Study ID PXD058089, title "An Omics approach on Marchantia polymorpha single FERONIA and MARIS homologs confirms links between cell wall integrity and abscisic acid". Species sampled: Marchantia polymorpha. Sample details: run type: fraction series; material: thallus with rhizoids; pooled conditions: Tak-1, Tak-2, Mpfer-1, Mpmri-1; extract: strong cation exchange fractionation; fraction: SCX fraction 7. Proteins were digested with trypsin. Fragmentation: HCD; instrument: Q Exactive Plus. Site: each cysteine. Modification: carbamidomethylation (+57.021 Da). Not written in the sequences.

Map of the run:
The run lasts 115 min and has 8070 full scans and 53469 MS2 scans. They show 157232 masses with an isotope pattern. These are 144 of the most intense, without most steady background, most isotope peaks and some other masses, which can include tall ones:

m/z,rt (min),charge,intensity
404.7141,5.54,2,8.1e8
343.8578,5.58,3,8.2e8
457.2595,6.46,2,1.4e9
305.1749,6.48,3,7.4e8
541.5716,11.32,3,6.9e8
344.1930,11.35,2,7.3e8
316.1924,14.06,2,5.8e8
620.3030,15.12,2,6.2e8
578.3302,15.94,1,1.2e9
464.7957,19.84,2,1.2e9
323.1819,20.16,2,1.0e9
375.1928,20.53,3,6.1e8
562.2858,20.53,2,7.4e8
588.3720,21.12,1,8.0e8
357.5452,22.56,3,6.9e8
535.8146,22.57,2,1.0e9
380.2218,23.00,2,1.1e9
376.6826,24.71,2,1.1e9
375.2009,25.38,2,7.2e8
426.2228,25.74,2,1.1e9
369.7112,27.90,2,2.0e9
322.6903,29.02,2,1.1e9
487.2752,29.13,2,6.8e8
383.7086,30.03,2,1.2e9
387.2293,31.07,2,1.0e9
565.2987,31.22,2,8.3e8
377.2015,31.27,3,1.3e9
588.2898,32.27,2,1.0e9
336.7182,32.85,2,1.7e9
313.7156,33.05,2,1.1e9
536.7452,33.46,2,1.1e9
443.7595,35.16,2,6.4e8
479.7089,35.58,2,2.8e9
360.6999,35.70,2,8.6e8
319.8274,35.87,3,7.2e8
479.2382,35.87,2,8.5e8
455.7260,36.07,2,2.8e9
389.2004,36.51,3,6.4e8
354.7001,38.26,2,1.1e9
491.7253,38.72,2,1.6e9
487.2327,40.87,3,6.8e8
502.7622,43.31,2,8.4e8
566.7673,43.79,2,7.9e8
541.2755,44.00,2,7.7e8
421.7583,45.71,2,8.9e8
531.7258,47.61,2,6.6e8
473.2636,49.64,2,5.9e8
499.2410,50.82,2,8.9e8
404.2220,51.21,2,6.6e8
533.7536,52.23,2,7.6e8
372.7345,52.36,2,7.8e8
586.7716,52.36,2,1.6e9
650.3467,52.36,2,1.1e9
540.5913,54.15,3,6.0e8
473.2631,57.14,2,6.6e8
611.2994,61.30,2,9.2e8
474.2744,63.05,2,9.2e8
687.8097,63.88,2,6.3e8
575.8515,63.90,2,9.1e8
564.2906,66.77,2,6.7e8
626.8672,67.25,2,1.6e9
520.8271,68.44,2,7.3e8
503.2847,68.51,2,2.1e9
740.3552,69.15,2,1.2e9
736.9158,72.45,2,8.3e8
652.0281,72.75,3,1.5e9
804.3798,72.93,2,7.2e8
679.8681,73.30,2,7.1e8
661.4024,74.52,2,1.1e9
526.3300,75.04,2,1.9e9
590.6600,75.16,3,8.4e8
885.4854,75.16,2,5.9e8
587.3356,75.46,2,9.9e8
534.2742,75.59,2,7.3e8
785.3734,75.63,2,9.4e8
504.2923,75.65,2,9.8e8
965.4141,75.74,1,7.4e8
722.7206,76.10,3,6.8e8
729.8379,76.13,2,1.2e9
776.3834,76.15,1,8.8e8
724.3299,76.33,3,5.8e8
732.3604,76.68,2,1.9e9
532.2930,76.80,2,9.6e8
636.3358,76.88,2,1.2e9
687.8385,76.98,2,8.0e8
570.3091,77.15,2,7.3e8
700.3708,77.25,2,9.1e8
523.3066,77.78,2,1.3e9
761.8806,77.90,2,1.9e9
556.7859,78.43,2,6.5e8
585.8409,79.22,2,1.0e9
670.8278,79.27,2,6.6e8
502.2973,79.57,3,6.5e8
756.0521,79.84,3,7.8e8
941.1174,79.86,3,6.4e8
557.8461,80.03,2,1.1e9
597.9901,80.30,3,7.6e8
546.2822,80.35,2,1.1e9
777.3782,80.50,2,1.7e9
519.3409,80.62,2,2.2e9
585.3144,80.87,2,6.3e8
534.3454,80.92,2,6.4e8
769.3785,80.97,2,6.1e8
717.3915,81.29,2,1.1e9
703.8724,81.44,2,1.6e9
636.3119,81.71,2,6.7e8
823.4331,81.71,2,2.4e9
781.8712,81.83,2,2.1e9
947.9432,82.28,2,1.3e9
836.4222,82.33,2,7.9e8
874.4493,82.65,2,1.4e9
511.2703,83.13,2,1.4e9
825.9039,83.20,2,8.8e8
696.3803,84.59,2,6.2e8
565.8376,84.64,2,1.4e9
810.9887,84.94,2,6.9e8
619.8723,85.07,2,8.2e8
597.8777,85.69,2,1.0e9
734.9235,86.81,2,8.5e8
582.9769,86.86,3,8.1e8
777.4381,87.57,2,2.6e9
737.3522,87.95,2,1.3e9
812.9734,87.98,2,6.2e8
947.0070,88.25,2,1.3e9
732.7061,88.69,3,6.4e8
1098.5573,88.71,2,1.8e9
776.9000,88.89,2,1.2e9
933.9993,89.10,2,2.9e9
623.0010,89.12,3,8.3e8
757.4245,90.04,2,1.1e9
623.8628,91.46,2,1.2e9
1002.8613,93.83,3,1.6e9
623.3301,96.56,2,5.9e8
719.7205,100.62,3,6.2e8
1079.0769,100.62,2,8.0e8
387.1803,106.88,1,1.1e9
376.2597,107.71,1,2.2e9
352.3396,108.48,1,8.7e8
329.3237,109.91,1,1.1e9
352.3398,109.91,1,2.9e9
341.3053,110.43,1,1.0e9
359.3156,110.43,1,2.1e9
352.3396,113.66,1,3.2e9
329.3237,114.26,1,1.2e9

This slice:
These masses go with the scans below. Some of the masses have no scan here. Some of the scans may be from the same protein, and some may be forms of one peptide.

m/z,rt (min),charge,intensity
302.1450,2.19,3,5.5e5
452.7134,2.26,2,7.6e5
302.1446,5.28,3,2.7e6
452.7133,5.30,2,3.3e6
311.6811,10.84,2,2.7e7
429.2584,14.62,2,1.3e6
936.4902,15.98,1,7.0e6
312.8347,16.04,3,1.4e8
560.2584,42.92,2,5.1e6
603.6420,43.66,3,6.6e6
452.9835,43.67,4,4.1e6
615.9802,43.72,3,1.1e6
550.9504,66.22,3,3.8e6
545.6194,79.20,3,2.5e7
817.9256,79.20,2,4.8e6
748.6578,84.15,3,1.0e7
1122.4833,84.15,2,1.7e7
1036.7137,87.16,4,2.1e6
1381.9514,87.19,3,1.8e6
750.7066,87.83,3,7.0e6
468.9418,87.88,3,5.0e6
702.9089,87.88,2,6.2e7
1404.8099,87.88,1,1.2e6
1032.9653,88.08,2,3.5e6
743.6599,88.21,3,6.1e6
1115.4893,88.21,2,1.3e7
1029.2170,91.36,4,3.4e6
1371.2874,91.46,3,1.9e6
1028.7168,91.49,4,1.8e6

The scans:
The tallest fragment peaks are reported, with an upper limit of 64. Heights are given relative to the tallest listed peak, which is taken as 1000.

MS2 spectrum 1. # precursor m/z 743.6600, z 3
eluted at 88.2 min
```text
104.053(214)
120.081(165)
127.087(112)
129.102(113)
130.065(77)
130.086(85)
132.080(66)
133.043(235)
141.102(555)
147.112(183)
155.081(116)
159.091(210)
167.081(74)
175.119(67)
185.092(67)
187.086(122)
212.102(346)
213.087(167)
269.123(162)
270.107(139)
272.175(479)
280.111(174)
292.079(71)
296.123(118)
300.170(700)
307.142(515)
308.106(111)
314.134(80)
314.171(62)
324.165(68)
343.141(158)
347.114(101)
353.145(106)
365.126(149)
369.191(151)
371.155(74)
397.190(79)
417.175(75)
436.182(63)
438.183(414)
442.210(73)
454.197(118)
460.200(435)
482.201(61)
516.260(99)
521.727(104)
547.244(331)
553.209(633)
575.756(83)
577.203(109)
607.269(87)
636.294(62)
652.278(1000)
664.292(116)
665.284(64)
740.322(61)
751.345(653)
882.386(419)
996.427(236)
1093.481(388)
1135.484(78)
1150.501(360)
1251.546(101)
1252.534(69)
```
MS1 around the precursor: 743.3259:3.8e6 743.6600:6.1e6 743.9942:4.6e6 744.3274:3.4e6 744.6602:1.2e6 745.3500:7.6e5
Best hit: IWCFGPDTTGPNMVVDMCK at M+1
Confidence: 99%
Lower-ranked matches: none in contention
Source protein: Tr-type G domain-containing protein (AXG93_1040s1360, A0A176VGF7)
Peak identities: 147.112 = y1 +K, 307.142 = y2 +C, 438.183 = y3 +M, 553.209 = y4 +D, 652.278 = y5 +V, 751.345 = y6 +V, 882.386 = y7 +M, 996.427 = y8 +N, 1093.481 = y9 +P, 547.244 = y9²⁺, 1150.501 = y10 +G, 575.756 = y10²⁺, 1251.546 = y11 +T, 300.170 = b2 +IW, 460.200 = b3 +C, 607.269 = b4 +F, 664.292 = b5 +G, 1135.484 = b10, 129.102 = y1-H2O, 130.086 = y1-NH3, 272.175 = a2, 636.294 = a5, 127.087 = GP-CO internal, 155.081 = GP internal, 185.092 = PD-CO internal, 212.102 = PN internal, 213.087 = PD internal, 269.123 = GPN internal, 270.107 = GPD internal, 280.111 = CF-CO internal, 292.079 = MC internal, 296.123 = PDT-H2O internal, 308.106 = CF internal, 314.134 = PDT internal, 314.171 = VVD internal, 343.141 = PNM internal, 347.114 = WC internal, 365.126 = CFG internal, 371.155 = GPDT internal, 417.175 = FGPD internal, 442.210 = PNMV internal, 104.053 = imm. M, 120.081 = imm. F, 133.043 = imm. C(cam), 159.091 = imm. W

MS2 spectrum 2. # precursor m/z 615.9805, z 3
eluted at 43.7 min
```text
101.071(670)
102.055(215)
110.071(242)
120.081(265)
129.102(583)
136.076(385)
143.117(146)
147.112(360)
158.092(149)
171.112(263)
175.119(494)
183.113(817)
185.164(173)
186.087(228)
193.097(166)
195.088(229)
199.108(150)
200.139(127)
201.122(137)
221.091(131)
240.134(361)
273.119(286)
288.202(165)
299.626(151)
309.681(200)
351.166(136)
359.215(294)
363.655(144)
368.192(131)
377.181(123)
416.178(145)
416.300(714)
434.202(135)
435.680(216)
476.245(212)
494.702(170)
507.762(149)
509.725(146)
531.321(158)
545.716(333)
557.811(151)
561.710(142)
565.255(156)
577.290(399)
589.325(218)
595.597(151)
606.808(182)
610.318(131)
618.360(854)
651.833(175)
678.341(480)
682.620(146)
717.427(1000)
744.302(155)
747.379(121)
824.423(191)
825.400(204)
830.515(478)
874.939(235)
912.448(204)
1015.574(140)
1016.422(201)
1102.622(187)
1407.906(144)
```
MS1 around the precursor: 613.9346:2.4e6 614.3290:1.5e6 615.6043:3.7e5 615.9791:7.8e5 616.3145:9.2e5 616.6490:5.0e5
Best hit: PTDNSTQSGQIVSDIRK
Confidence: 99%
Lower-ranked matches: none in contention
Source protein: Tr-type G domain-containing protein (AXG93_1040s1360, A0A176VGF7)
Peak identities: 147.112 = y1 +K, 416.300 = y3 +IR, 531.321 = y4 +D, 618.360 = y5 +S, 309.681 = y5²⁺, 717.427 = y6 +V, 359.215 = y6²⁺, 830.515 = y7 +I, 1015.574 = y9 +GQ, 1102.622 = y10 +S, 824.423 = y15²⁺, 874.939 = y16²⁺ +T, 199.108 = b2 +PT, 744.302 = b7, 1016.422 = b10 +SGQ, 129.102 = y1-H2O, 200.139 = y3-NH3²⁺, 171.112 = a2, 610.318 = p-NH3³⁺, 273.119 = QSG internal, 101.071 = imm. Q

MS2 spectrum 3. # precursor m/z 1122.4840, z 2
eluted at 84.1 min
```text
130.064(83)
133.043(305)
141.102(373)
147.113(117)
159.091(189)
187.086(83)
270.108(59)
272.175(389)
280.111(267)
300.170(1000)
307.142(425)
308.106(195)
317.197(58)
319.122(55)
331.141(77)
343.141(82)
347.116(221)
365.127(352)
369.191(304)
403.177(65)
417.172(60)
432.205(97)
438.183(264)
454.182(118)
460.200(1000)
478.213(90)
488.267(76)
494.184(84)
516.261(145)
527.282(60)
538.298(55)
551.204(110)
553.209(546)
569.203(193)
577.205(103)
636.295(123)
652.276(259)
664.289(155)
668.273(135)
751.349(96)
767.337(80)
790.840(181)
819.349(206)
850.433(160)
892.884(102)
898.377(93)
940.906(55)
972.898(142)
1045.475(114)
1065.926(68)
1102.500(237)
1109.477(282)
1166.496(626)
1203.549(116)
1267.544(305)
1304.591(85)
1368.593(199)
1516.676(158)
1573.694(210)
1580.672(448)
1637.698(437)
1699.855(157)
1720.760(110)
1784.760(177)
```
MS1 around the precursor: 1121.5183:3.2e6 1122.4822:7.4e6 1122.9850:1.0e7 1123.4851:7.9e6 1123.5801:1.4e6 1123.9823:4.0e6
Best hit: IWCFGPDTTGPNM[Oxidation]VVDMCK
Confidence: 90%
Lower-ranked matches: IWCFGPDTTGPNMVVDM[Oxidation]CK 5%
Same sequence; the site is what is uncertain.
Source protein: Tr-type G domain-containing protein (AXG93_1040s1360, A0A176VGF7)
Peak identities, assuming the first: 147.113 = y1 +K, 307.142 = y2 +C, 438.183 = y3 +M, 553.209 = y4 +D, 652.276 = y5 +V, 751.349 = y6 +V, 898.377 = y7 +M[Oxidation], 1109.477 = y9 +PN, 1166.496 = y10 +G, 1267.544 = y11 +T, 1368.593 = y12 +T, 1580.672 = y14 +PD, 790.840 = y14²⁺, 1637.698 = y15 +G, 819.349 = y15²⁺, 1784.760 = y16 +F, 892.884 = y16²⁺, 972.898 = y17²⁺ +C, 300.170 = b2 +IW, 460.200 = b3 +C, 664.289 = b5 +FG, 1045.475 = y9-CH4SO, 1102.500 = y10-CH4SO, 1203.549 = y11-CH4SO, 1304.591 = y12-CH4SO, 1516.676 = y14-CH4SO, 1573.694 = y15-CH4SO, 1720.760 = y16-CH4SO, 940.906 = y17-CH4SO²⁺, 272.175 = a2, 432.205 = a3, 636.295 = a5, 270.108 = GPD internal, 280.111 = CF-CO internal, 308.106 = CF internal, 319.122 = WC-CO internal, 347.116 = WC internal, 365.127 = CFG internal, 494.184 = WCF internal, 551.204 = WCFG internal, 133.043 = imm. C(cam), 159.091 = imm. W

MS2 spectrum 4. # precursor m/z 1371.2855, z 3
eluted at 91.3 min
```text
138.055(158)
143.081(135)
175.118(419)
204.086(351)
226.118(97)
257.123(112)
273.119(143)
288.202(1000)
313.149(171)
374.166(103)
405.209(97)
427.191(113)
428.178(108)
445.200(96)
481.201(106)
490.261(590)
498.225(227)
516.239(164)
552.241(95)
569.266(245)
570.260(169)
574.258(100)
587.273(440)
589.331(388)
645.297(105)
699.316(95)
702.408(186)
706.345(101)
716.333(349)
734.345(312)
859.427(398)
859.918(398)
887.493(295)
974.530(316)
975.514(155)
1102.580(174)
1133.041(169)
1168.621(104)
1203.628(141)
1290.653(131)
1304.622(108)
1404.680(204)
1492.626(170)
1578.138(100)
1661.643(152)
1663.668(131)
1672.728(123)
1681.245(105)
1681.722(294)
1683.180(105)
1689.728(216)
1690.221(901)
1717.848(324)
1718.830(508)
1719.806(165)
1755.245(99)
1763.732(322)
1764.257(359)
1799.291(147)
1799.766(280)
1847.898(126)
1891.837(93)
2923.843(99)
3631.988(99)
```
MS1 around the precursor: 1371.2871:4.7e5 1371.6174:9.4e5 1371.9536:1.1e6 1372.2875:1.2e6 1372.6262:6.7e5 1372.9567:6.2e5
Best hit: AATSGQAFPQAVFDHWEMMSSDPTDNSTQSGQIVSDIR
Confidence: 90%
Lower-ranked matches: none in contention
Source protein: Tr-type G domain-containing protein (AXG93_1040s1360, A0A176VGF7)
Peak identities: 175.118 = y1 +R, 288.202 = y2 +I, 490.261 = y4 +SD, 589.331 = y5 +V, 702.408 = y6 +I, 887.493 = y8 +GQ, 974.530 = y9 +S, 1102.580 = y10 +Q, 1203.628 = y11 +T, 1290.653 = y12 +S, 1404.680 = y13 +N, 1717.848 = y16 +PTD, 859.427 = y16²⁺, 1689.728 = y30²⁺, 143.081 = b2 +AA, 516.239 = b6, 587.273 = b7 +A, 734.345 = b8 +F, 1681.245 = y30-NH3²⁺, 226.118 = b3-H2O, 313.149 = b4-H2O, 498.225 = b6-H2O, 569.266 = b7-H2O, 570.260 = b7-NH3, 716.333 = b8-H2O, 706.345 = a8, 257.123 = GQA internal, 273.119 = SGQ internal, 374.166 = TSGQ internal, 428.178 = PTDN internal

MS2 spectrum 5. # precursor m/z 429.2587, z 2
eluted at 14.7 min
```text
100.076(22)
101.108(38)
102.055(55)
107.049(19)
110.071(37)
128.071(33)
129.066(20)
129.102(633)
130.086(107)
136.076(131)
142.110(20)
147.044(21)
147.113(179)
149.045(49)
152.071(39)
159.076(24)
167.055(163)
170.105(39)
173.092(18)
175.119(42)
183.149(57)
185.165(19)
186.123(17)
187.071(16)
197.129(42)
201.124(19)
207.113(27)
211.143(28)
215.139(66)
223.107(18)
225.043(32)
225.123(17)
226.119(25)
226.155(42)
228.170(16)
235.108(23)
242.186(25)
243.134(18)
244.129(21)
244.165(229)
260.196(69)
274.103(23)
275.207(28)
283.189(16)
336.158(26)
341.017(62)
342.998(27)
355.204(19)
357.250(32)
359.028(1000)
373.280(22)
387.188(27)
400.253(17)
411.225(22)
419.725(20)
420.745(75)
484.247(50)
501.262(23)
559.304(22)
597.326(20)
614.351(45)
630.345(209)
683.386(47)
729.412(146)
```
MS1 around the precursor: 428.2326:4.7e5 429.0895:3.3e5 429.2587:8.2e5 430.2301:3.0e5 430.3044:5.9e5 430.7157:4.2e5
Best hit: KVASDLPK
Confidence: 99%
Lower-ranked matches: none in contention
Source protein: Tr-type G domain-containing protein (AXG93_1040s1360, A0A176VGF7)
Peak identities: 147.113 = y1 +K, 244.165 = y2 +P, 357.250 = y3 +L, 559.304 = y5 +SD, 630.345 = y6 +A, 729.412 = y7 +V, 228.170 = b2 +KV, 501.262 = b5 +ASD, 614.351 = b6 +L, 129.102 = y1-H2O, 130.086 = y1-NH3, 226.155 = y2-H2O, 211.143 = b2-NH3, 597.326 = b6-NH3, 101.108 = a1, 420.745 = p-NH3²⁺, 274.103 = ASD internal, 387.188 = ASDL internal

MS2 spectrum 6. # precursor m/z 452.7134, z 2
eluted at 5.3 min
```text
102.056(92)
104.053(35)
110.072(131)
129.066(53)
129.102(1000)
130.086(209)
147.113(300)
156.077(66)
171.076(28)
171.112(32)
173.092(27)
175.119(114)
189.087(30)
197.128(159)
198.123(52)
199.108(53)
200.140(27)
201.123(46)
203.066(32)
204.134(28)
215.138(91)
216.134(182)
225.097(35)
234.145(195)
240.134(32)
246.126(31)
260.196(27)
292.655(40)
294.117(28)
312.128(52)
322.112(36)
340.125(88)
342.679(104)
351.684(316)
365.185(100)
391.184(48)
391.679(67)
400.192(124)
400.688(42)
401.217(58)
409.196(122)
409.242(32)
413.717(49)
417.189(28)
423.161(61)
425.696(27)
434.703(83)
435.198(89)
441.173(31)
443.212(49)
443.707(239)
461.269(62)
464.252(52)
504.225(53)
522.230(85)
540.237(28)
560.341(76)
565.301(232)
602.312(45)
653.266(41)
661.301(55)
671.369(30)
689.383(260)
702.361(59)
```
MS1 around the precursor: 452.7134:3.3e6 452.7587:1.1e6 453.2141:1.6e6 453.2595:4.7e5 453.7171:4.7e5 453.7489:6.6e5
Best hit: SN[Deamidated]HTVMSK
Confidence: 98%
Lower-ranked matches: none in contention
Source protein: Tr-type G domain-containing protein (AXG93_1040s1360, A0A176VGF7)
Peak identities: 147.113 = y1 +K, 234.145 = y2 +S, 365.185 = y3 +M, 464.252 = y4 +V, 565.301 = y5 +T, 702.361 = y6 +H, 351.684 = y6²⁺, 409.196 = y7²⁺ +N[Deamidated], 203.066 = b2 +SN[Deamidated], 340.125 = b3 +H, 441.173 = b4 +T, 540.237 = b5 +V, 129.102 = y1-H2O, 130.086 = y1-NH3, 216.134 = y2-H2O, 342.679 = y6-H2O²⁺, 400.192 = y7-H2O²⁺, 400.688 = y7-NH3²⁺, 322.112 = b3-H2O, 423.161 = b4-H2O, 522.230 = b5-H2O, 653.266 = b6-H2O, 312.128 = a3, 443.707 = p-H2O²⁺, 201.123 = TV internal, 104.053 = imm. M, 110.072 = imm. H

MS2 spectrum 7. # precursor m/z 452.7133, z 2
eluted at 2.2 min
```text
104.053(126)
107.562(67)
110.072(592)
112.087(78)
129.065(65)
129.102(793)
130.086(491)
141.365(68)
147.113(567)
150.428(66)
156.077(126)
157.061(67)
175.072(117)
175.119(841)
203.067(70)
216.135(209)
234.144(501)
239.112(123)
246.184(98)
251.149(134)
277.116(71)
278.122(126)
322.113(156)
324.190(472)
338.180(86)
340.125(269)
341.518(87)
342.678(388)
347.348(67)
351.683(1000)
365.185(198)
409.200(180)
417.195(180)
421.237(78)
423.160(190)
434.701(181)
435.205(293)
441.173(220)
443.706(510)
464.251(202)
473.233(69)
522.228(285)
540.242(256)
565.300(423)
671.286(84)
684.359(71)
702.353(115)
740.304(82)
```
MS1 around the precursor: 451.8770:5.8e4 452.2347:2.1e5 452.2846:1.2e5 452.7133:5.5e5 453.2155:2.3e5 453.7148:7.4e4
Same precursor as scan 6, but 3 min earlier. The peaks in common include scan 6's y1, y2, y3, y4, y5, y6, y6²⁺ and y7²⁺.
Best hit: SN[Deamidated]HTVMSK
Confidence: 99%
Lower-ranked matches: none in contention
Source protein: Tr-type G domain-containing protein (AXG93_1040s1360, A0A176VGF7)
Peak identities: 147.113 = y1 +K, 234.144 = y2 +S, 365.185 = y3 +M, 464.251 = y4 +V, 565.300 = y5 +T, 702.353 = y6 +H, 351.683 = y6²⁺, 409.200 = y7²⁺ +N[Deamidated], 203.067 = b2 +SN[Deamidated], 340.125 = b3 +H, 441.173 = b4 +T, 540.242 = b5 +V, 671.286 = b6 +M, 129.102 = y1-H2O, 130.086 = y1-NH3, 216.135 = y2-H2O, 342.678 = y6-H2O²⁺, 322.113 = b3-H2O, 423.160 = b4-H2O, 522.228 = b5-H2O, 740.304 = b7-H2O, 175.072 = a2, 443.706 = p-H2O²⁺, 239.112 = HT internal, 338.180 = HTV internal, 104.053 = imm. M, 110.072 = imm. H

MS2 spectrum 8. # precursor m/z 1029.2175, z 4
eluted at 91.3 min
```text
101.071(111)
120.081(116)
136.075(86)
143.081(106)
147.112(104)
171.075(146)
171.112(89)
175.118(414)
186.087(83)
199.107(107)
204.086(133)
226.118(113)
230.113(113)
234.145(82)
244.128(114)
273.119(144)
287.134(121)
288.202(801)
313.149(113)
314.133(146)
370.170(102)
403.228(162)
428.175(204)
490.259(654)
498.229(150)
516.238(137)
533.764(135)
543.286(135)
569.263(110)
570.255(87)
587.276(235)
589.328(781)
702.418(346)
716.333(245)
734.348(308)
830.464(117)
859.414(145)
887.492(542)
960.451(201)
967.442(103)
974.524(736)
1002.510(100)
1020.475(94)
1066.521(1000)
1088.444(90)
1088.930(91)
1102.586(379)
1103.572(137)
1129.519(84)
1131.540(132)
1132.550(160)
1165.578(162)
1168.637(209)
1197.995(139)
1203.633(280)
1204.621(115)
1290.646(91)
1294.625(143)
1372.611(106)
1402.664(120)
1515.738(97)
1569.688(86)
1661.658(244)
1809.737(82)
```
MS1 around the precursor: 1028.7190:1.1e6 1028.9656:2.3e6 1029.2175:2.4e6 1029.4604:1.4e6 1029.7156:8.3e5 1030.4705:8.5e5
Best hit: AATSGQAFPQAVFDHWEMMSSDPTDNSTQSGQIVSDIR at M+2
Confidence: 98%
Lower-ranked matches: none in contention
Source protein: Tr-type G domain-containing protein (AXG93_1040s1360, A0A176VGF7)
Peak identities: 175.118 = y1 +R, 288.202 = y2 +I, 403.228 = y3 +D, 490.259 = y4 +S, 589.328 = y5 +V, 702.418 = y6 +I, 830.464 = y7 +Q, 887.492 = y8 +G, 974.524 = y9 +S, 1102.586 = y10 +Q, 1203.633 = y11 +T, 1290.646 = y12 +S, 859.414 = y16²⁺, 960.451 = y18²⁺ +SD, 143.081 = b2 +AA, 244.128 = b3 +T, 516.238 = b6 +SGQ, 587.276 = b7 +A, 734.348 = b8 +F, 1197.995 = b22²⁺, 1569.688 = b29²⁺, 543.286 = y10-NH3²⁺, 226.118 = b3-H2O, 313.149 = b4-H2O, 370.170 = b5-H2O, 498.229 = b6-H2O, 569.263 = b7-H2O, 570.255 = b7-NH3, 716.333 = b8-H2O, 171.112 = AV internal, 186.087 = GQ internal, 199.107 = PT internal, 230.113 = TQ internal, 273.119 = SGQ internal, 314.133 = DPT internal, 428.175 = PTDN internal, 101.071 = imm. Q, 120.081 = imm. F

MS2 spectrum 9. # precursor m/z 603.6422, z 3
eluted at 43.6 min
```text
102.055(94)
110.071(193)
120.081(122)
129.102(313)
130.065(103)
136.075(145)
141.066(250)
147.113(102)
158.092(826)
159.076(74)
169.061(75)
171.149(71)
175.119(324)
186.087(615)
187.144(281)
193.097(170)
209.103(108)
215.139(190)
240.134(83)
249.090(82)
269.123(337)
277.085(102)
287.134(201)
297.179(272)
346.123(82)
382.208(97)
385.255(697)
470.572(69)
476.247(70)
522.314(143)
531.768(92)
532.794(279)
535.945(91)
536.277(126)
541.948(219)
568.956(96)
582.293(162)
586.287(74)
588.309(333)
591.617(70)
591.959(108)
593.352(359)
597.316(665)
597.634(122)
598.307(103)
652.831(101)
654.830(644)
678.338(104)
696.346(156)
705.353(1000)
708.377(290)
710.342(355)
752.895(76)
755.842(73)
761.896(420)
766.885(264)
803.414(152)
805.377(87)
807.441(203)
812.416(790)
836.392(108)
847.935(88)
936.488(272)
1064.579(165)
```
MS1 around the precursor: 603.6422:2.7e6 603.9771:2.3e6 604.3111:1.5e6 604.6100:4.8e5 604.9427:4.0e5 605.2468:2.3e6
Best hit: NATLTN[Deamidated]EKEVDAHPIR
Confidence: 99%
Lower-ranked matches: none in contention
Source protein: Tr-type G domain-containing protein (AXG93_1040s1360, A0A176VGF7)
Peak identities: 175.119 = y1 +R, 385.255 = y3 +PI, 522.314 = y4 +H, 593.352 = y5 +A, 297.179 = y5²⁺, 708.377 = y6 +D, 807.441 = y7 +V, 936.488 = y8 +E, 1064.579 = y9 +K, 532.794 = y9²⁺, 597.316 = y10²⁺ +E, 654.830 = y11²⁺ +N[Deamidated], 705.353 = y12²⁺ +T, 761.896 = y13²⁺ +L, 812.416 = y14²⁺ +T, 541.948 = y14³⁺, 847.935 = y15²⁺ +A, 186.087 = b2 +NA, 287.134 = b3 +T, 588.309 = y10-H2O²⁺, 696.346 = y12-H2O²⁺, 752.895 = y13-H2O²⁺, 803.414 = y14-H2O²⁺, 169.061 = b2-NH3, 269.123 = b3-H2O, 382.208 = b4-H2O, 158.092 = a2, 597.634 = p-H2O³⁺, 187.144 = TL-CO internal, 209.103 = AH internal, 215.139 = TL internal, 346.123 = TN[Deamidated]E internal, 102.055 = imm. E, 110.071 = imm. H

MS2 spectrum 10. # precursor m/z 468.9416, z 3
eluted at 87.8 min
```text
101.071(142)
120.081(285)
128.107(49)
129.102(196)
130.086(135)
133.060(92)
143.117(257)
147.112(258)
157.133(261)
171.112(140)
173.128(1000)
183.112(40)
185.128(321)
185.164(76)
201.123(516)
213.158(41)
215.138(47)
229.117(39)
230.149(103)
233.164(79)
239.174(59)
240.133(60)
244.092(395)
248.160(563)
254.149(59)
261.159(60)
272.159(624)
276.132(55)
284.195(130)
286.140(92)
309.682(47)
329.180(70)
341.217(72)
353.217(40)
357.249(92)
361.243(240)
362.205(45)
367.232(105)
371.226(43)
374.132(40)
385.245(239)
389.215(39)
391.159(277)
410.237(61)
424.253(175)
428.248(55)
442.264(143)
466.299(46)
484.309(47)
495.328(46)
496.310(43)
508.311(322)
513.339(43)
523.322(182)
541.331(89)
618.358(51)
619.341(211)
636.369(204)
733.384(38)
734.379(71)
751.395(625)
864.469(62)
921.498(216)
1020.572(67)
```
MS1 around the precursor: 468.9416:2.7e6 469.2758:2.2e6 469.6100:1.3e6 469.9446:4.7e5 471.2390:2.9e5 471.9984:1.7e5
Best hit: TVALVGLDQFITK
Confidence: 99%
Lower-ranked matches: none in contention
Source protein: Tr-type G domain-containing protein (AXG93_1040s1360, A0A176VGF7)
Peak identities: 147.112 = y1 +K, 248.160 = y2 +T, 361.243 = y3 +I, 508.311 = y4 +F, 636.369 = y5 +Q, 751.395 = y6 +D, 921.498 = y8 +GL, 1020.572 = y9 +V, 201.123 = b2 +TV, 272.159 = b3 +A, 385.245 = b4 +L, 484.309 = b5 +V, 541.331 = b6 +G, 129.102 = y1-H2O, 130.086 = y1-NH3, 230.149 = y2-H2O, 618.358 = y5-H2O, 619.341 = y5-NH3, 309.682 = y5-H2O²⁺, 733.384 = y6-H2O, 183.112 = b2-H2O, 254.149 = b3-H2O, 367.232 = b4-H2O, 466.299 = b5-H2O, 523.322 = b6-H2O, 173.128 = a2, 357.249 = a4, 513.339 = a6, 143.117 = VA-CO internal, 157.133 = AL-CO internal, 171.112 = VA internal, 185.128 = AL internal, 185.164 = LV-CO internal, 213.158 = LV internal, 215.138 = IT internal, 229.117 = LD internal, 233.164 = FI-CO internal, 244.092 = DQ internal, 261.159 = FI internal, 276.132 = QF internal, 284.195 = VAL internal, 286.140 = GLD internal, 341.217 = ALVG internal, 362.205 = FIT internal, 389.215 = QFI internal, 391.159 = DQF internal, 101.071 = imm. Q, 120.081 = imm. F

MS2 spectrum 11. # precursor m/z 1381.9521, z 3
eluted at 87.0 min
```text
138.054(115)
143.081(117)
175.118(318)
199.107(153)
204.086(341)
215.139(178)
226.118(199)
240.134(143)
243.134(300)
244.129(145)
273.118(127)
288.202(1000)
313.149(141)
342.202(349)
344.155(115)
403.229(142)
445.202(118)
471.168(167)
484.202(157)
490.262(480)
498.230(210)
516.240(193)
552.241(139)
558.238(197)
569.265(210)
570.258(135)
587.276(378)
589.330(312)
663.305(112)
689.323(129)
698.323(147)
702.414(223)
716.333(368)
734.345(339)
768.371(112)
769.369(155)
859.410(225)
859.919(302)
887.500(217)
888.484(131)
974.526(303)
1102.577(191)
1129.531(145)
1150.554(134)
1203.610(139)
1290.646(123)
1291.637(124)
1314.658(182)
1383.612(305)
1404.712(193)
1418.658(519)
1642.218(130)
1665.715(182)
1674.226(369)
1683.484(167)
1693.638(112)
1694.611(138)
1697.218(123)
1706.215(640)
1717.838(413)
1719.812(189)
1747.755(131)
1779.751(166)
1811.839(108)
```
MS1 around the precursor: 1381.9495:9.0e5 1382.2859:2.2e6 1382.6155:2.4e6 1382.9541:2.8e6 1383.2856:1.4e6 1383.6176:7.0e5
Relative to scan 4, this peptide measures about 32.00 Da heavier. Recurring here: that scan's y6, y8, y9, y10, y11, y12, y16 and y16²⁺.
Best hit: AATSGQAFPQAVFDHWEM[Oxidation]M[Oxidation]SSDPTDNSTQSGQIVSDIR
Confidence: 90%
Lower-ranked matches: none in contention
Source protein: Tr-type G domain-containing protein (AXG93_1040s1360, A0A176VGF7)
Peak identities: 175.118 = y1 +R, 288.202 = y2 +I, 403.229 = y3 +D, 490.262 = y4 +S, 589.330 = y5 +V, 702.414 = y6 +I, 887.500 = y8 +GQ, 974.526 = y9 +S, 1102.577 = y10 +Q, 1203.610 = y11 +T, 1290.646 = y12 +S, 1404.712 = y13 +N, 1717.838 = y16 +PTD, 859.410 = y16²⁺, 143.081 = b2 +AA, 244.129 = b3 +T, 516.240 = b6 +SGQ, 587.276 = b7 +A, 734.345 = b8 +F, 1697.218 = y30-NH3²⁺, 226.118 = b3-H2O, 313.149 = b4-H2O, 498.230 = b6-H2O, 569.265 = b7-H2O, 570.258 = b7-NH3, 716.333 = b8-H2O, 199.107 = PT internal, 273.118 = SGQ internal, 344.155 = SGQA internal, 859.919 = y16²⁺ M+1

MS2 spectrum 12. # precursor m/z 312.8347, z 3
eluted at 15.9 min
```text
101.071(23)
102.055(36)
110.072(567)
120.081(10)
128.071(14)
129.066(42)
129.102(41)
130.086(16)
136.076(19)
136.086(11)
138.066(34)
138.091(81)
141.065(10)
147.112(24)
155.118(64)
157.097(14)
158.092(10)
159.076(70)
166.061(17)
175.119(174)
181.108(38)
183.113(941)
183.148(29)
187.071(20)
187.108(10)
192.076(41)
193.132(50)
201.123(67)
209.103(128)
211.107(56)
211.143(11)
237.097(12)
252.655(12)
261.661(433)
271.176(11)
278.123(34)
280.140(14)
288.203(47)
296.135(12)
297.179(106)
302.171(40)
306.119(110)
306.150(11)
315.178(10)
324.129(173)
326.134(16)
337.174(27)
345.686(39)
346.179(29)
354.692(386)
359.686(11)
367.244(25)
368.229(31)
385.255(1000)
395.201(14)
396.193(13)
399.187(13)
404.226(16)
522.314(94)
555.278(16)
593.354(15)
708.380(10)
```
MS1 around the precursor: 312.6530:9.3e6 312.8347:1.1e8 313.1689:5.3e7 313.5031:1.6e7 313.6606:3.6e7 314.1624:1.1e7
Compared with scan 9, this peptide measures about 872.42 Da lighter. The peaks in common include scan 9's y1, y3, y4, y5, y5²⁺ and y6.
Best hit: EVDAHPIR
Confidence: 99%
Lower-ranked matches: none in contention
Source protein: Tr-type G domain-containing protein (AXG93_1040s1360, A0A176VGF7)
Peak identities: 175.119 = y1 +R, 288.203 = y2 +I, 385.255 = y3 +P, 193.132 = y3²⁺, 522.314 = y4 +H, 261.661 = y4²⁺, 593.354 = y5 +A, 297.179 = y5²⁺, 708.380 = y6 +D, 354.692 = y6²⁺, 404.226 = y7²⁺ +V, 158.092 = y1-NH3, 271.176 = y2-NH3, 367.244 = y3-H2O, 368.229 = y3-NH3, 345.686 = y6-H2O²⁺, 346.179 = y6-NH3²⁺, 211.107 = b2-H2O, 326.134 = b3-H2O, 102.055 = a1, 201.123 = a2, 159.076 = DA-CO internal, 181.108 = AH-CO internal, 183.148 = PI-CO internal, 187.071 = DA internal, 209.103 = AH internal, 211.143 = PI internal, 324.129 = DAH internal, 110.072 = imm. H

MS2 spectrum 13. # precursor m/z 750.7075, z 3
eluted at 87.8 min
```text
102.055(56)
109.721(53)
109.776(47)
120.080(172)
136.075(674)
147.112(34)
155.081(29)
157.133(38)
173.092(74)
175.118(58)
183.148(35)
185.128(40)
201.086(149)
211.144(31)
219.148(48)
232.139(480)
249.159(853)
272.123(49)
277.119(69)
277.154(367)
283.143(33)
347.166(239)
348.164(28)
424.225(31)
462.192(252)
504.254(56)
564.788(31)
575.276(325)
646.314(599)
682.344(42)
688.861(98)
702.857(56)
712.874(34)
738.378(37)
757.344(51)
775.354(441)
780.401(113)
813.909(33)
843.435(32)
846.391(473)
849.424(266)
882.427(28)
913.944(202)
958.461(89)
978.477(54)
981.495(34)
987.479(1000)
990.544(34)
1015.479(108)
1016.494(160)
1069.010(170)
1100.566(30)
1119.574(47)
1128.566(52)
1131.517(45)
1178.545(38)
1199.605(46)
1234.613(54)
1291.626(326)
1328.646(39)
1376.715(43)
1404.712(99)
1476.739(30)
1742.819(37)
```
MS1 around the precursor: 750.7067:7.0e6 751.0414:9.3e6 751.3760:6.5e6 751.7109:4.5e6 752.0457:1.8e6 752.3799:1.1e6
Best hit: LYFEARPLEDGLAEAIDDGR
Confidence: 99%
Lower-ranked matches: none in contention
Source protein: Tr-type G domain-containing protein (AXG93_1040s1360, A0A176VGF7)
Peak identities: 175.118 = y1 +R, 232.139 = y2 +G, 347.166 = y3 +D, 462.192 = y4 +D, 575.276 = y5 +I, 646.314 = y6 +A, 775.354 = y7 +E, 846.391 = y8 +A, 1016.494 = y10 +GL, 1131.517 = y11 +D, 813.909 = y15²⁺, 849.424 = y16²⁺ +A, 913.944 = y17²⁺ +E, 987.479 = y18²⁺ +F, 1069.010 = y19²⁺ +Y, 277.154 = b2 +LY, 424.225 = b3 +F, 780.401 = b6 +EAR, 990.544 = b8 +PL, 1119.574 = b9 +E, 1234.613 = b10 +D, 1291.626 = b11 +G, 1404.712 = b12 +L, 702.857 = b12²⁺, 738.378 = b13²⁺ +A, 757.344 = y7-H2O, 978.477 = y18-H2O²⁺, 249.159 = a2, 1376.715 = a12, 157.133 = LA-CO internal, 173.092 = EA-CO internal, 183.148 = PL-CO internal, 185.128 = LA internal, 201.086 = EA internal, 211.144 = PL internal, 272.123 = AEA internal, 277.119 = FE internal, 504.254 = FEAR internal, 102.055 = imm. E, 120.080 = imm. F, 136.075 = imm. Y

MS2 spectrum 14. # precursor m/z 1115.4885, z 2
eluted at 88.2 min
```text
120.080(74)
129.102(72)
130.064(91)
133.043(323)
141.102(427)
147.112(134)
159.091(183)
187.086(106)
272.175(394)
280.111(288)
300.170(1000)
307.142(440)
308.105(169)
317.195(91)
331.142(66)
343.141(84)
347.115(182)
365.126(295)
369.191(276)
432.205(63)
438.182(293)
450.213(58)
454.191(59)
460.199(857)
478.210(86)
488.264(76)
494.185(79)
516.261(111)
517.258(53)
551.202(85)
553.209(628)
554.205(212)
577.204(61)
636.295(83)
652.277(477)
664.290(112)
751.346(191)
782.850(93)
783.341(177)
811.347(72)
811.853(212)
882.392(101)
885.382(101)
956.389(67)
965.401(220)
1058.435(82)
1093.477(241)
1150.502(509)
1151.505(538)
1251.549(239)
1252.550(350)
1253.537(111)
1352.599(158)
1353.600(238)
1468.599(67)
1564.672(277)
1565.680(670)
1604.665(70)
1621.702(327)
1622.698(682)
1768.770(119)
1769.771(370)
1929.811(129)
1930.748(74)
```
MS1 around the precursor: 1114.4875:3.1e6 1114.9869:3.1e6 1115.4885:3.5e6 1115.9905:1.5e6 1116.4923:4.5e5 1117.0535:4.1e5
Best hit: IWCFGPDTTGPNMVVDMCK at M+2
Confidence: 99%
Lower-ranked matches: none in contention
Source protein: Tr-type G domain-containing protein (AXG93_1040s1360, A0A176VGF7)
Peak identities: 147.112 = y1 +K, 307.142 = y2 +C, 438.182 = y3 +M, 553.209 = y4 +D, 652.277 = y5 +V, 751.346 = y6 +V, 882.392 = y7 +M, 1093.477 = y9 +PN, 1150.502 = y10 +G, 1251.549 = y11 +T, 1352.599 = y12 +T, 1564.672 = y14 +PD, 1621.702 = y15 +G, 811.347 = y15²⁺, 1768.770 = y16 +F, 300.170 = b2 +IW, 460.199 = b3 +C, 664.290 = b5 +FG, 129.102 = y1-H2O, 1604.665 = y15-NH3, 956.389 = y17-NH3²⁺, 272.175 = a2, 432.205 = a3, 636.295 = a5, 280.111 = CF-CO internal, 308.105 = CF internal, 343.141 = PNM internal, 347.115 = WC internal, 365.126 = CFG internal, 494.185 = WCF internal, 551.202 = WCFG internal, 120.080 = imm. F, 133.043 = imm. C(cam), 159.091 = imm. W, 811.853 = y15²⁺ M+1, 1151.505 = y10 M+1, 1252.550 = y11 M+1, 1353.600 = y12 M+1, 1565.680 = y14 M+1, 1622.698 = y15 M+1, 1769.771 = y16 M+1

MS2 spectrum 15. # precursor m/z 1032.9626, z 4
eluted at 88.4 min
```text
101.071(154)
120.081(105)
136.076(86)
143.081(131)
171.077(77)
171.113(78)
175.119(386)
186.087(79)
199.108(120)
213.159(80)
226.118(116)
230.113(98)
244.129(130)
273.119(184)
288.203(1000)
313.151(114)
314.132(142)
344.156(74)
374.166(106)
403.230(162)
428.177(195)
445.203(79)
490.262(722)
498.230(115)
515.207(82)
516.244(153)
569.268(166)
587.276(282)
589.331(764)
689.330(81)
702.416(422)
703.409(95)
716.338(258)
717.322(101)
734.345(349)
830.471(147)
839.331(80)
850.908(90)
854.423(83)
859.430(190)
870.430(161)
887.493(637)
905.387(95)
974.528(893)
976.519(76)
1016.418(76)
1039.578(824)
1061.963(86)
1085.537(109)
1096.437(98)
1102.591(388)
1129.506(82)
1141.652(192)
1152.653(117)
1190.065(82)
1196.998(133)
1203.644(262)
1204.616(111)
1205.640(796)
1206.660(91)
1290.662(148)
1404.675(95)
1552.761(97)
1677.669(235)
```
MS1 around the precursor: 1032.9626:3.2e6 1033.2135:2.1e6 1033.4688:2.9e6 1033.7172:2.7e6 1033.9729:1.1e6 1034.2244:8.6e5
Best hit: AATSGQAFPQAVFDHWEM[Oxidation]MSSDPTDNSTQSGQIVSDIR at M+1
Confidence: 60%
Lower-ranked matches: AATSGQAFPQ[Deamidated]AVFDHWEMM[Oxidation]SSDPTDNSTQSGQIVSDIR 10%; AATSGQAFPQ[Deamidated]AVFDHWEM[Oxidation]MSSDPTDNSTQSGQIVSDIR 10%
Source protein: Tr-type G domain-containing protein (AXG93_1040s1360, A0A176VGF7), if the peptide is right
Peak identities, assuming the first: 175.119 = y1 +R, 288.203 = y2 +I, 403.230 = y3 +D, 490.262 = y4 +S, 589.331 = y5 +V, 702.416 = y6 +I, 830.471 = y7 +Q, 887.493 = y8 +G, 974.528 = y9 +S, 1102.591 = y10 +Q, 1203.644 = y11 +T, 1290.662 = y12 +S, 859.430 = y16²⁺, 143.081 = b2 +AA, 244.129 = b3 +T, 516.244 = b6 +SGQ, 587.276 = b7 +A, 734.345 = b8 +F, 850.908 = y16-NH3²⁺, 226.118 = b3-H2O, 313.151 = b4-H2O, 498.230 = b6-H2O, 569.268 = b7-H2O, 716.338 = b8-H2O, 717.322 = b8-NH3, 1196.998 = b22-H2O²⁺, 171.113 = AV internal, 186.087 = GQ internal, 199.108 = PT internal, 213.159 = IV internal, 230.113 = TQ internal, 273.119 = SGQ internal, 314.132 = DPT internal, 344.156 = SGQA internal, 374.166 = TSGQ internal, 428.177 = PTDN internal, 515.207 = PTDNS internal, 101.071 = imm. Q, 120.081 = imm. F

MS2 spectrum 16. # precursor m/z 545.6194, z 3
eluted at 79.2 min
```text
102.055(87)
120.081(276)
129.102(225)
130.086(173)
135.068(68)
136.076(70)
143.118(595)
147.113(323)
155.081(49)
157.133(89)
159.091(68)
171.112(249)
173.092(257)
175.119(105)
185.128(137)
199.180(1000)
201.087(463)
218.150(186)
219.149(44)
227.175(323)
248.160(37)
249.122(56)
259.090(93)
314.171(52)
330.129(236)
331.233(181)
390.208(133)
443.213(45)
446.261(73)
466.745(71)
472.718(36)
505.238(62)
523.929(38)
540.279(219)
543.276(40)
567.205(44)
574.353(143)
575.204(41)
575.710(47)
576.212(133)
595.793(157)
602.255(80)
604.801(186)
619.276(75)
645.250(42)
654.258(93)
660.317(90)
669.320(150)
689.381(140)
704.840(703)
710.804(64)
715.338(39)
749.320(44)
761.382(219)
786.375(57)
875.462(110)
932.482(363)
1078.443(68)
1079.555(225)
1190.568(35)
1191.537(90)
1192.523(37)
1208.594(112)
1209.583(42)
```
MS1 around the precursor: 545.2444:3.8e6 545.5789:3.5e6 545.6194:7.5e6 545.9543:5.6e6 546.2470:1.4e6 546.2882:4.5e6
Best hit: ILAEEFGWDKDLAK
Confidence: 99%
Lower-ranked matches: none in contention
Source protein: Tr-type G domain-containing protein (AXG93_1040s1360, A0A176VGF7)
Peak identities: 147.113 = y1 +K, 218.150 = y2 +A, 331.233 = y3 +L, 446.261 = y4 +D, 574.353 = y5 +K, 689.381 = y6 +D, 875.462 = y7 +W, 932.482 = y8 +G, 466.745 = y8²⁺, 1079.555 = y9 +F, 540.279 = y9²⁺, 1208.594 = y10 +E, 604.801 = y10²⁺, 669.320 = y11²⁺ +E, 704.840 = y12²⁺ +A, 761.382 = y13²⁺ +L, 227.175 = b2 +IL, 129.102 = y1-H2O, 130.086 = y1-NH3, 595.793 = y10-H2O²⁺, 660.317 = y11-H2O²⁺, 199.180 = a2, 157.133 = LA-CO internal, 173.092 = AE-CO internal, 185.128 = LA internal, 201.087 = AE internal, 259.090 = EE internal, 314.171 = LAE internal, 330.129 = AEE internal, 443.213 = LAEE internal, 102.055 = imm. E, 120.081 = imm. F, 159.091 = imm. W

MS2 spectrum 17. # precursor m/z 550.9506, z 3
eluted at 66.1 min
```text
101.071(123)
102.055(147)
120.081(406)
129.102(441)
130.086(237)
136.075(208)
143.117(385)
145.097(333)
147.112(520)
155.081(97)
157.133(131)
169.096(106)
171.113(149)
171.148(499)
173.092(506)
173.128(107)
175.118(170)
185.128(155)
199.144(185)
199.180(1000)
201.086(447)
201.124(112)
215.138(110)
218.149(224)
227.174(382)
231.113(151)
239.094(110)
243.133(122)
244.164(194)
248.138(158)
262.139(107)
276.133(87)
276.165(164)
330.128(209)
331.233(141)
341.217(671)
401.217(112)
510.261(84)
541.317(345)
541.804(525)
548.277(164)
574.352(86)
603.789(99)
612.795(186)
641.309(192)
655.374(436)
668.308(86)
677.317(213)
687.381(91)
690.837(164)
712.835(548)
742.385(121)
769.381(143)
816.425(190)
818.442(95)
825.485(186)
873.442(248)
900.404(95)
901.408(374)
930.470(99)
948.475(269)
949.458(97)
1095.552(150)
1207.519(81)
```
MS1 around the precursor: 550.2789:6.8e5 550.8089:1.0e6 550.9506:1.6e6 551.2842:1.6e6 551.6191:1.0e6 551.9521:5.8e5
Against scan 16, this peptide measures about 15.99 Da heavier. Shared peaks include scan 16's b2, y1, y2, y3 and y5. Shifted by that mass, divided by the ion's charge: that scan's y8 to 948.475, y9 to 1095.552, y9²⁺ to 548.277, y10²⁺ to 612.795, y11²⁺ to 677.317.
Best hit: ILAEEFGW[Oxidation]DKDLAK
Confidence: 70%
Lower-ranked matches: none in contention
Source protein: Tr-type G domain-containing protein (AXG93_1040s1360, A0A176VGF7), if the peptide is right
Peak identities: 147.112 = y1 +K, 218.149 = y2 +A, 331.233 = y3 +L, 574.352 = y5 +KD, 948.475 = y8 +GW[Oxidation]D, 1095.552 = y9 +F, 548.277 = y9²⁺, 612.795 = y10²⁺ +E, 677.317 = y11²⁺ +E, 712.835 = y12²⁺ +A, 769.381 = y13²⁺ +L, 227.174 = b2 +IL, 129.102 = y1-H2O, 130.086 = y1-NH3, 201.124 = y2-NH3, 873.442 = y7-H2O, 930.470 = y8-H2O, 603.789 = y10-H2O²⁺, 668.308 = y11-H2O²⁺, 199.180 = a2, 330.128 = AEE internal, 102.055 = imm. E, 120.081 = imm. F

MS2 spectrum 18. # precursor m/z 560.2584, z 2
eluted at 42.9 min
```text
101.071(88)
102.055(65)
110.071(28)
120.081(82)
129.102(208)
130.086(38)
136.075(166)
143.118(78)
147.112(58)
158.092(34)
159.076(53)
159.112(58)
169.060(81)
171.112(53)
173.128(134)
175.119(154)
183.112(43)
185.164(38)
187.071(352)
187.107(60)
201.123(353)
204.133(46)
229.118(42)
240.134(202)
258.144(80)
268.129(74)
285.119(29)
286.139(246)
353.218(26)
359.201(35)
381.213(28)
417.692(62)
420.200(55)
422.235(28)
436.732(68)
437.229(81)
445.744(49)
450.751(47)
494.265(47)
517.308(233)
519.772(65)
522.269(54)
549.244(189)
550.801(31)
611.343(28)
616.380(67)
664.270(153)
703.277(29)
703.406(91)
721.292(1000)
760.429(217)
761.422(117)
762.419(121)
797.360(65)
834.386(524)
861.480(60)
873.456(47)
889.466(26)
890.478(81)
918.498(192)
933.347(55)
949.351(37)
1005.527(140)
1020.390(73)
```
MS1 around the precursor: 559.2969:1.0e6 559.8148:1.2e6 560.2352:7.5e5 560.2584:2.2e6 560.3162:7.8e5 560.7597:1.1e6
Best hit: EGVLGDENMR
Confidence: 99%
Lower-ranked matches: none in contention
Source protein: Tr-type G domain-containing protein (AXG93_1040s1360, A0A176VGF7)
Peak identities: 175.119 = y1 +R, 420.200 = y3 +NM, 549.244 = y4 +E, 664.270 = y5 +D, 721.292 = y6 +G, 417.692 = y7²⁺ +L, 187.071 = b2 +EG, 286.139 = b3 +V, 158.092 = y1-NH3, 703.277 = y6-H2O, 169.060 = b2-H2O, 268.129 = b3-H2O, 381.213 = b4-H2O, 102.055 = a1, 159.076 = a2, 258.144 = a3, 143.118 = LG-CO internal, 171.112 = LG internal

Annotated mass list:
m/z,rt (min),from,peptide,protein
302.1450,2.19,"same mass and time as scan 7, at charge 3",SN[Deamidated]HTVMSK,Tr-type G domain-containing protein (A0A176VGF7)
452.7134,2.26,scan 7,SN[Deamidated]HTVMSK,Tr-type G domain-containing protein (A0A176VGF7)
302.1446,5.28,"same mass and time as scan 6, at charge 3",SN[Deamidated]HTVMSK,Tr-type G domain-containing protein (A0A176VGF7)
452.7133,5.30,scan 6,SN[Deamidated]HTVMSK,Tr-type G domain-containing protein (A0A176VGF7)
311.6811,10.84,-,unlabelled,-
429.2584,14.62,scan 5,KVASDLPK,Tr-type G domain-containing protein (A0A176VGF7)
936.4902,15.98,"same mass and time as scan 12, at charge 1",EVDAHPIR,Tr-type G domain-containing protein (A0A176VGF7)
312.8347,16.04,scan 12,EVDAHPIR,Tr-type G domain-containing protein (A0A176VGF7)
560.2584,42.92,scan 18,EGVLGDENMR,Tr-type G domain-containing protein (A0A176VGF7)
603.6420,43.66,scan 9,NATLTN[Deamidated]EKEVDAHPIR,Tr-type G domain-containing protein (A0A176VGF7)
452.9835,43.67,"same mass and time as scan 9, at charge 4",NATLTN[Deamidated]EKEVDAHPIR,Tr-type G domain-containing protein (A0A176VGF7)
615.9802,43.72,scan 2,PTDNSTQSGQIVSDIRK,Tr-type G domain-containing protein (A0A176VGF7)
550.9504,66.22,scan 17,ILAEEFGW[Oxidation]DKDLAK (uncertain),"Tr-type G domain-containing protein (A0A176VGF7), if the peptide is right"
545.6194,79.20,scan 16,ILAEEFGWDKDLAK,Tr-type G domain-containing protein (A0A176VGF7)
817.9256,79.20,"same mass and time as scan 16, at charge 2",ILAEEFGWDKDLAK,Tr-type G domain-containing protein (A0A176VGF7)
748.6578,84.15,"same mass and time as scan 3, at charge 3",IWCFGPDTTGPNM[Oxidation]VVDMCK (site uncertain),Tr-type G domain-containing protein (A0A176VGF7)
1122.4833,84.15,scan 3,IWCFGPDTTGPNM[Oxidation]VVDMCK (site uncertain),Tr-type G domain-containing protein (A0A176VGF7)
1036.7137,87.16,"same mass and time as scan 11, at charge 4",AATSGQAFPQAVFDHWEM[Oxidation]M[Oxidation]SSDPTDNSTQSGQIVSDIR,Tr-type G domain-containing protein (A0A176VGF7)
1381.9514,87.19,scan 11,AATSGQAFPQAVFDHWEM[Oxidation]M[Oxidation]SSDPTDNSTQSGQIVSDIR,Tr-type G domain-containing protein (A0A176VGF7)
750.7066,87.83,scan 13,LYFEARPLEDGLAEAIDDGR,Tr-type G domain-containing protein (A0A176VGF7)
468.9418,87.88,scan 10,TVALVGLDQFITK,Tr-type G domain-containing protein (A0A176VGF7)
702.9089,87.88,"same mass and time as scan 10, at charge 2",TVALVGLDQFITK,Tr-type G domain-containing protein (A0A176VGF7)
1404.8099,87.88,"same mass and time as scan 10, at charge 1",TVALVGLDQFITK,Tr-type G domain-containing protein (A0A176VGF7)
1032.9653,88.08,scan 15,AATSGQAFPQAVFDHWEM[Oxidation]MSSDPTDNSTQSGQIVSDIR at M+1 (uncertain),"Tr-type G domain-containing protein (A0A176VGF7), if the peptide is right"
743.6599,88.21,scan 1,IWCFGPDTTGPNMVVDMCK at M+1,Tr-type G domain-containing protein (A0A176VGF7)
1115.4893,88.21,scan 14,IWCFGPDTTGPNMVVDMCK at M+2,Tr-type G domain-containing protein (A0A176VGF7)
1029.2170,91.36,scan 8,AATSGQAFPQAVFDHWEMMSSDPTDNSTQSGQIVSDIR at M+2,Tr-type G domain-containing protein (A0A176VGF7)
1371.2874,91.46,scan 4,AATSGQAFPQAVFDHWEMMSSDPTDNSTQSGQIVSDIR,Tr-type G domain-containing protein (A0A176VGF7)
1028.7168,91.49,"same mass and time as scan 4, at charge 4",AATSGQAFPQAVFDHWEMMSSDPTDNSTQSGQIVSDIR,Tr-type G domain-containing protein (A0A176VGF7)

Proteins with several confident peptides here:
- Scans 1, 2, 3, 4, 5, 6, 7, 8, 9, 10, 11, 12, 13, 14, 16 and 18: 11 peptides of Tr-type G domain-containing protein (AXG93_1040s1360, A0A176VGF7). These scans cover residues 451-479, 496-503, 572-579, 587-606, 619-632, 634-652, 674-683 and 787-825 of its 843 residues. Scans 15 and 17 may belong here too.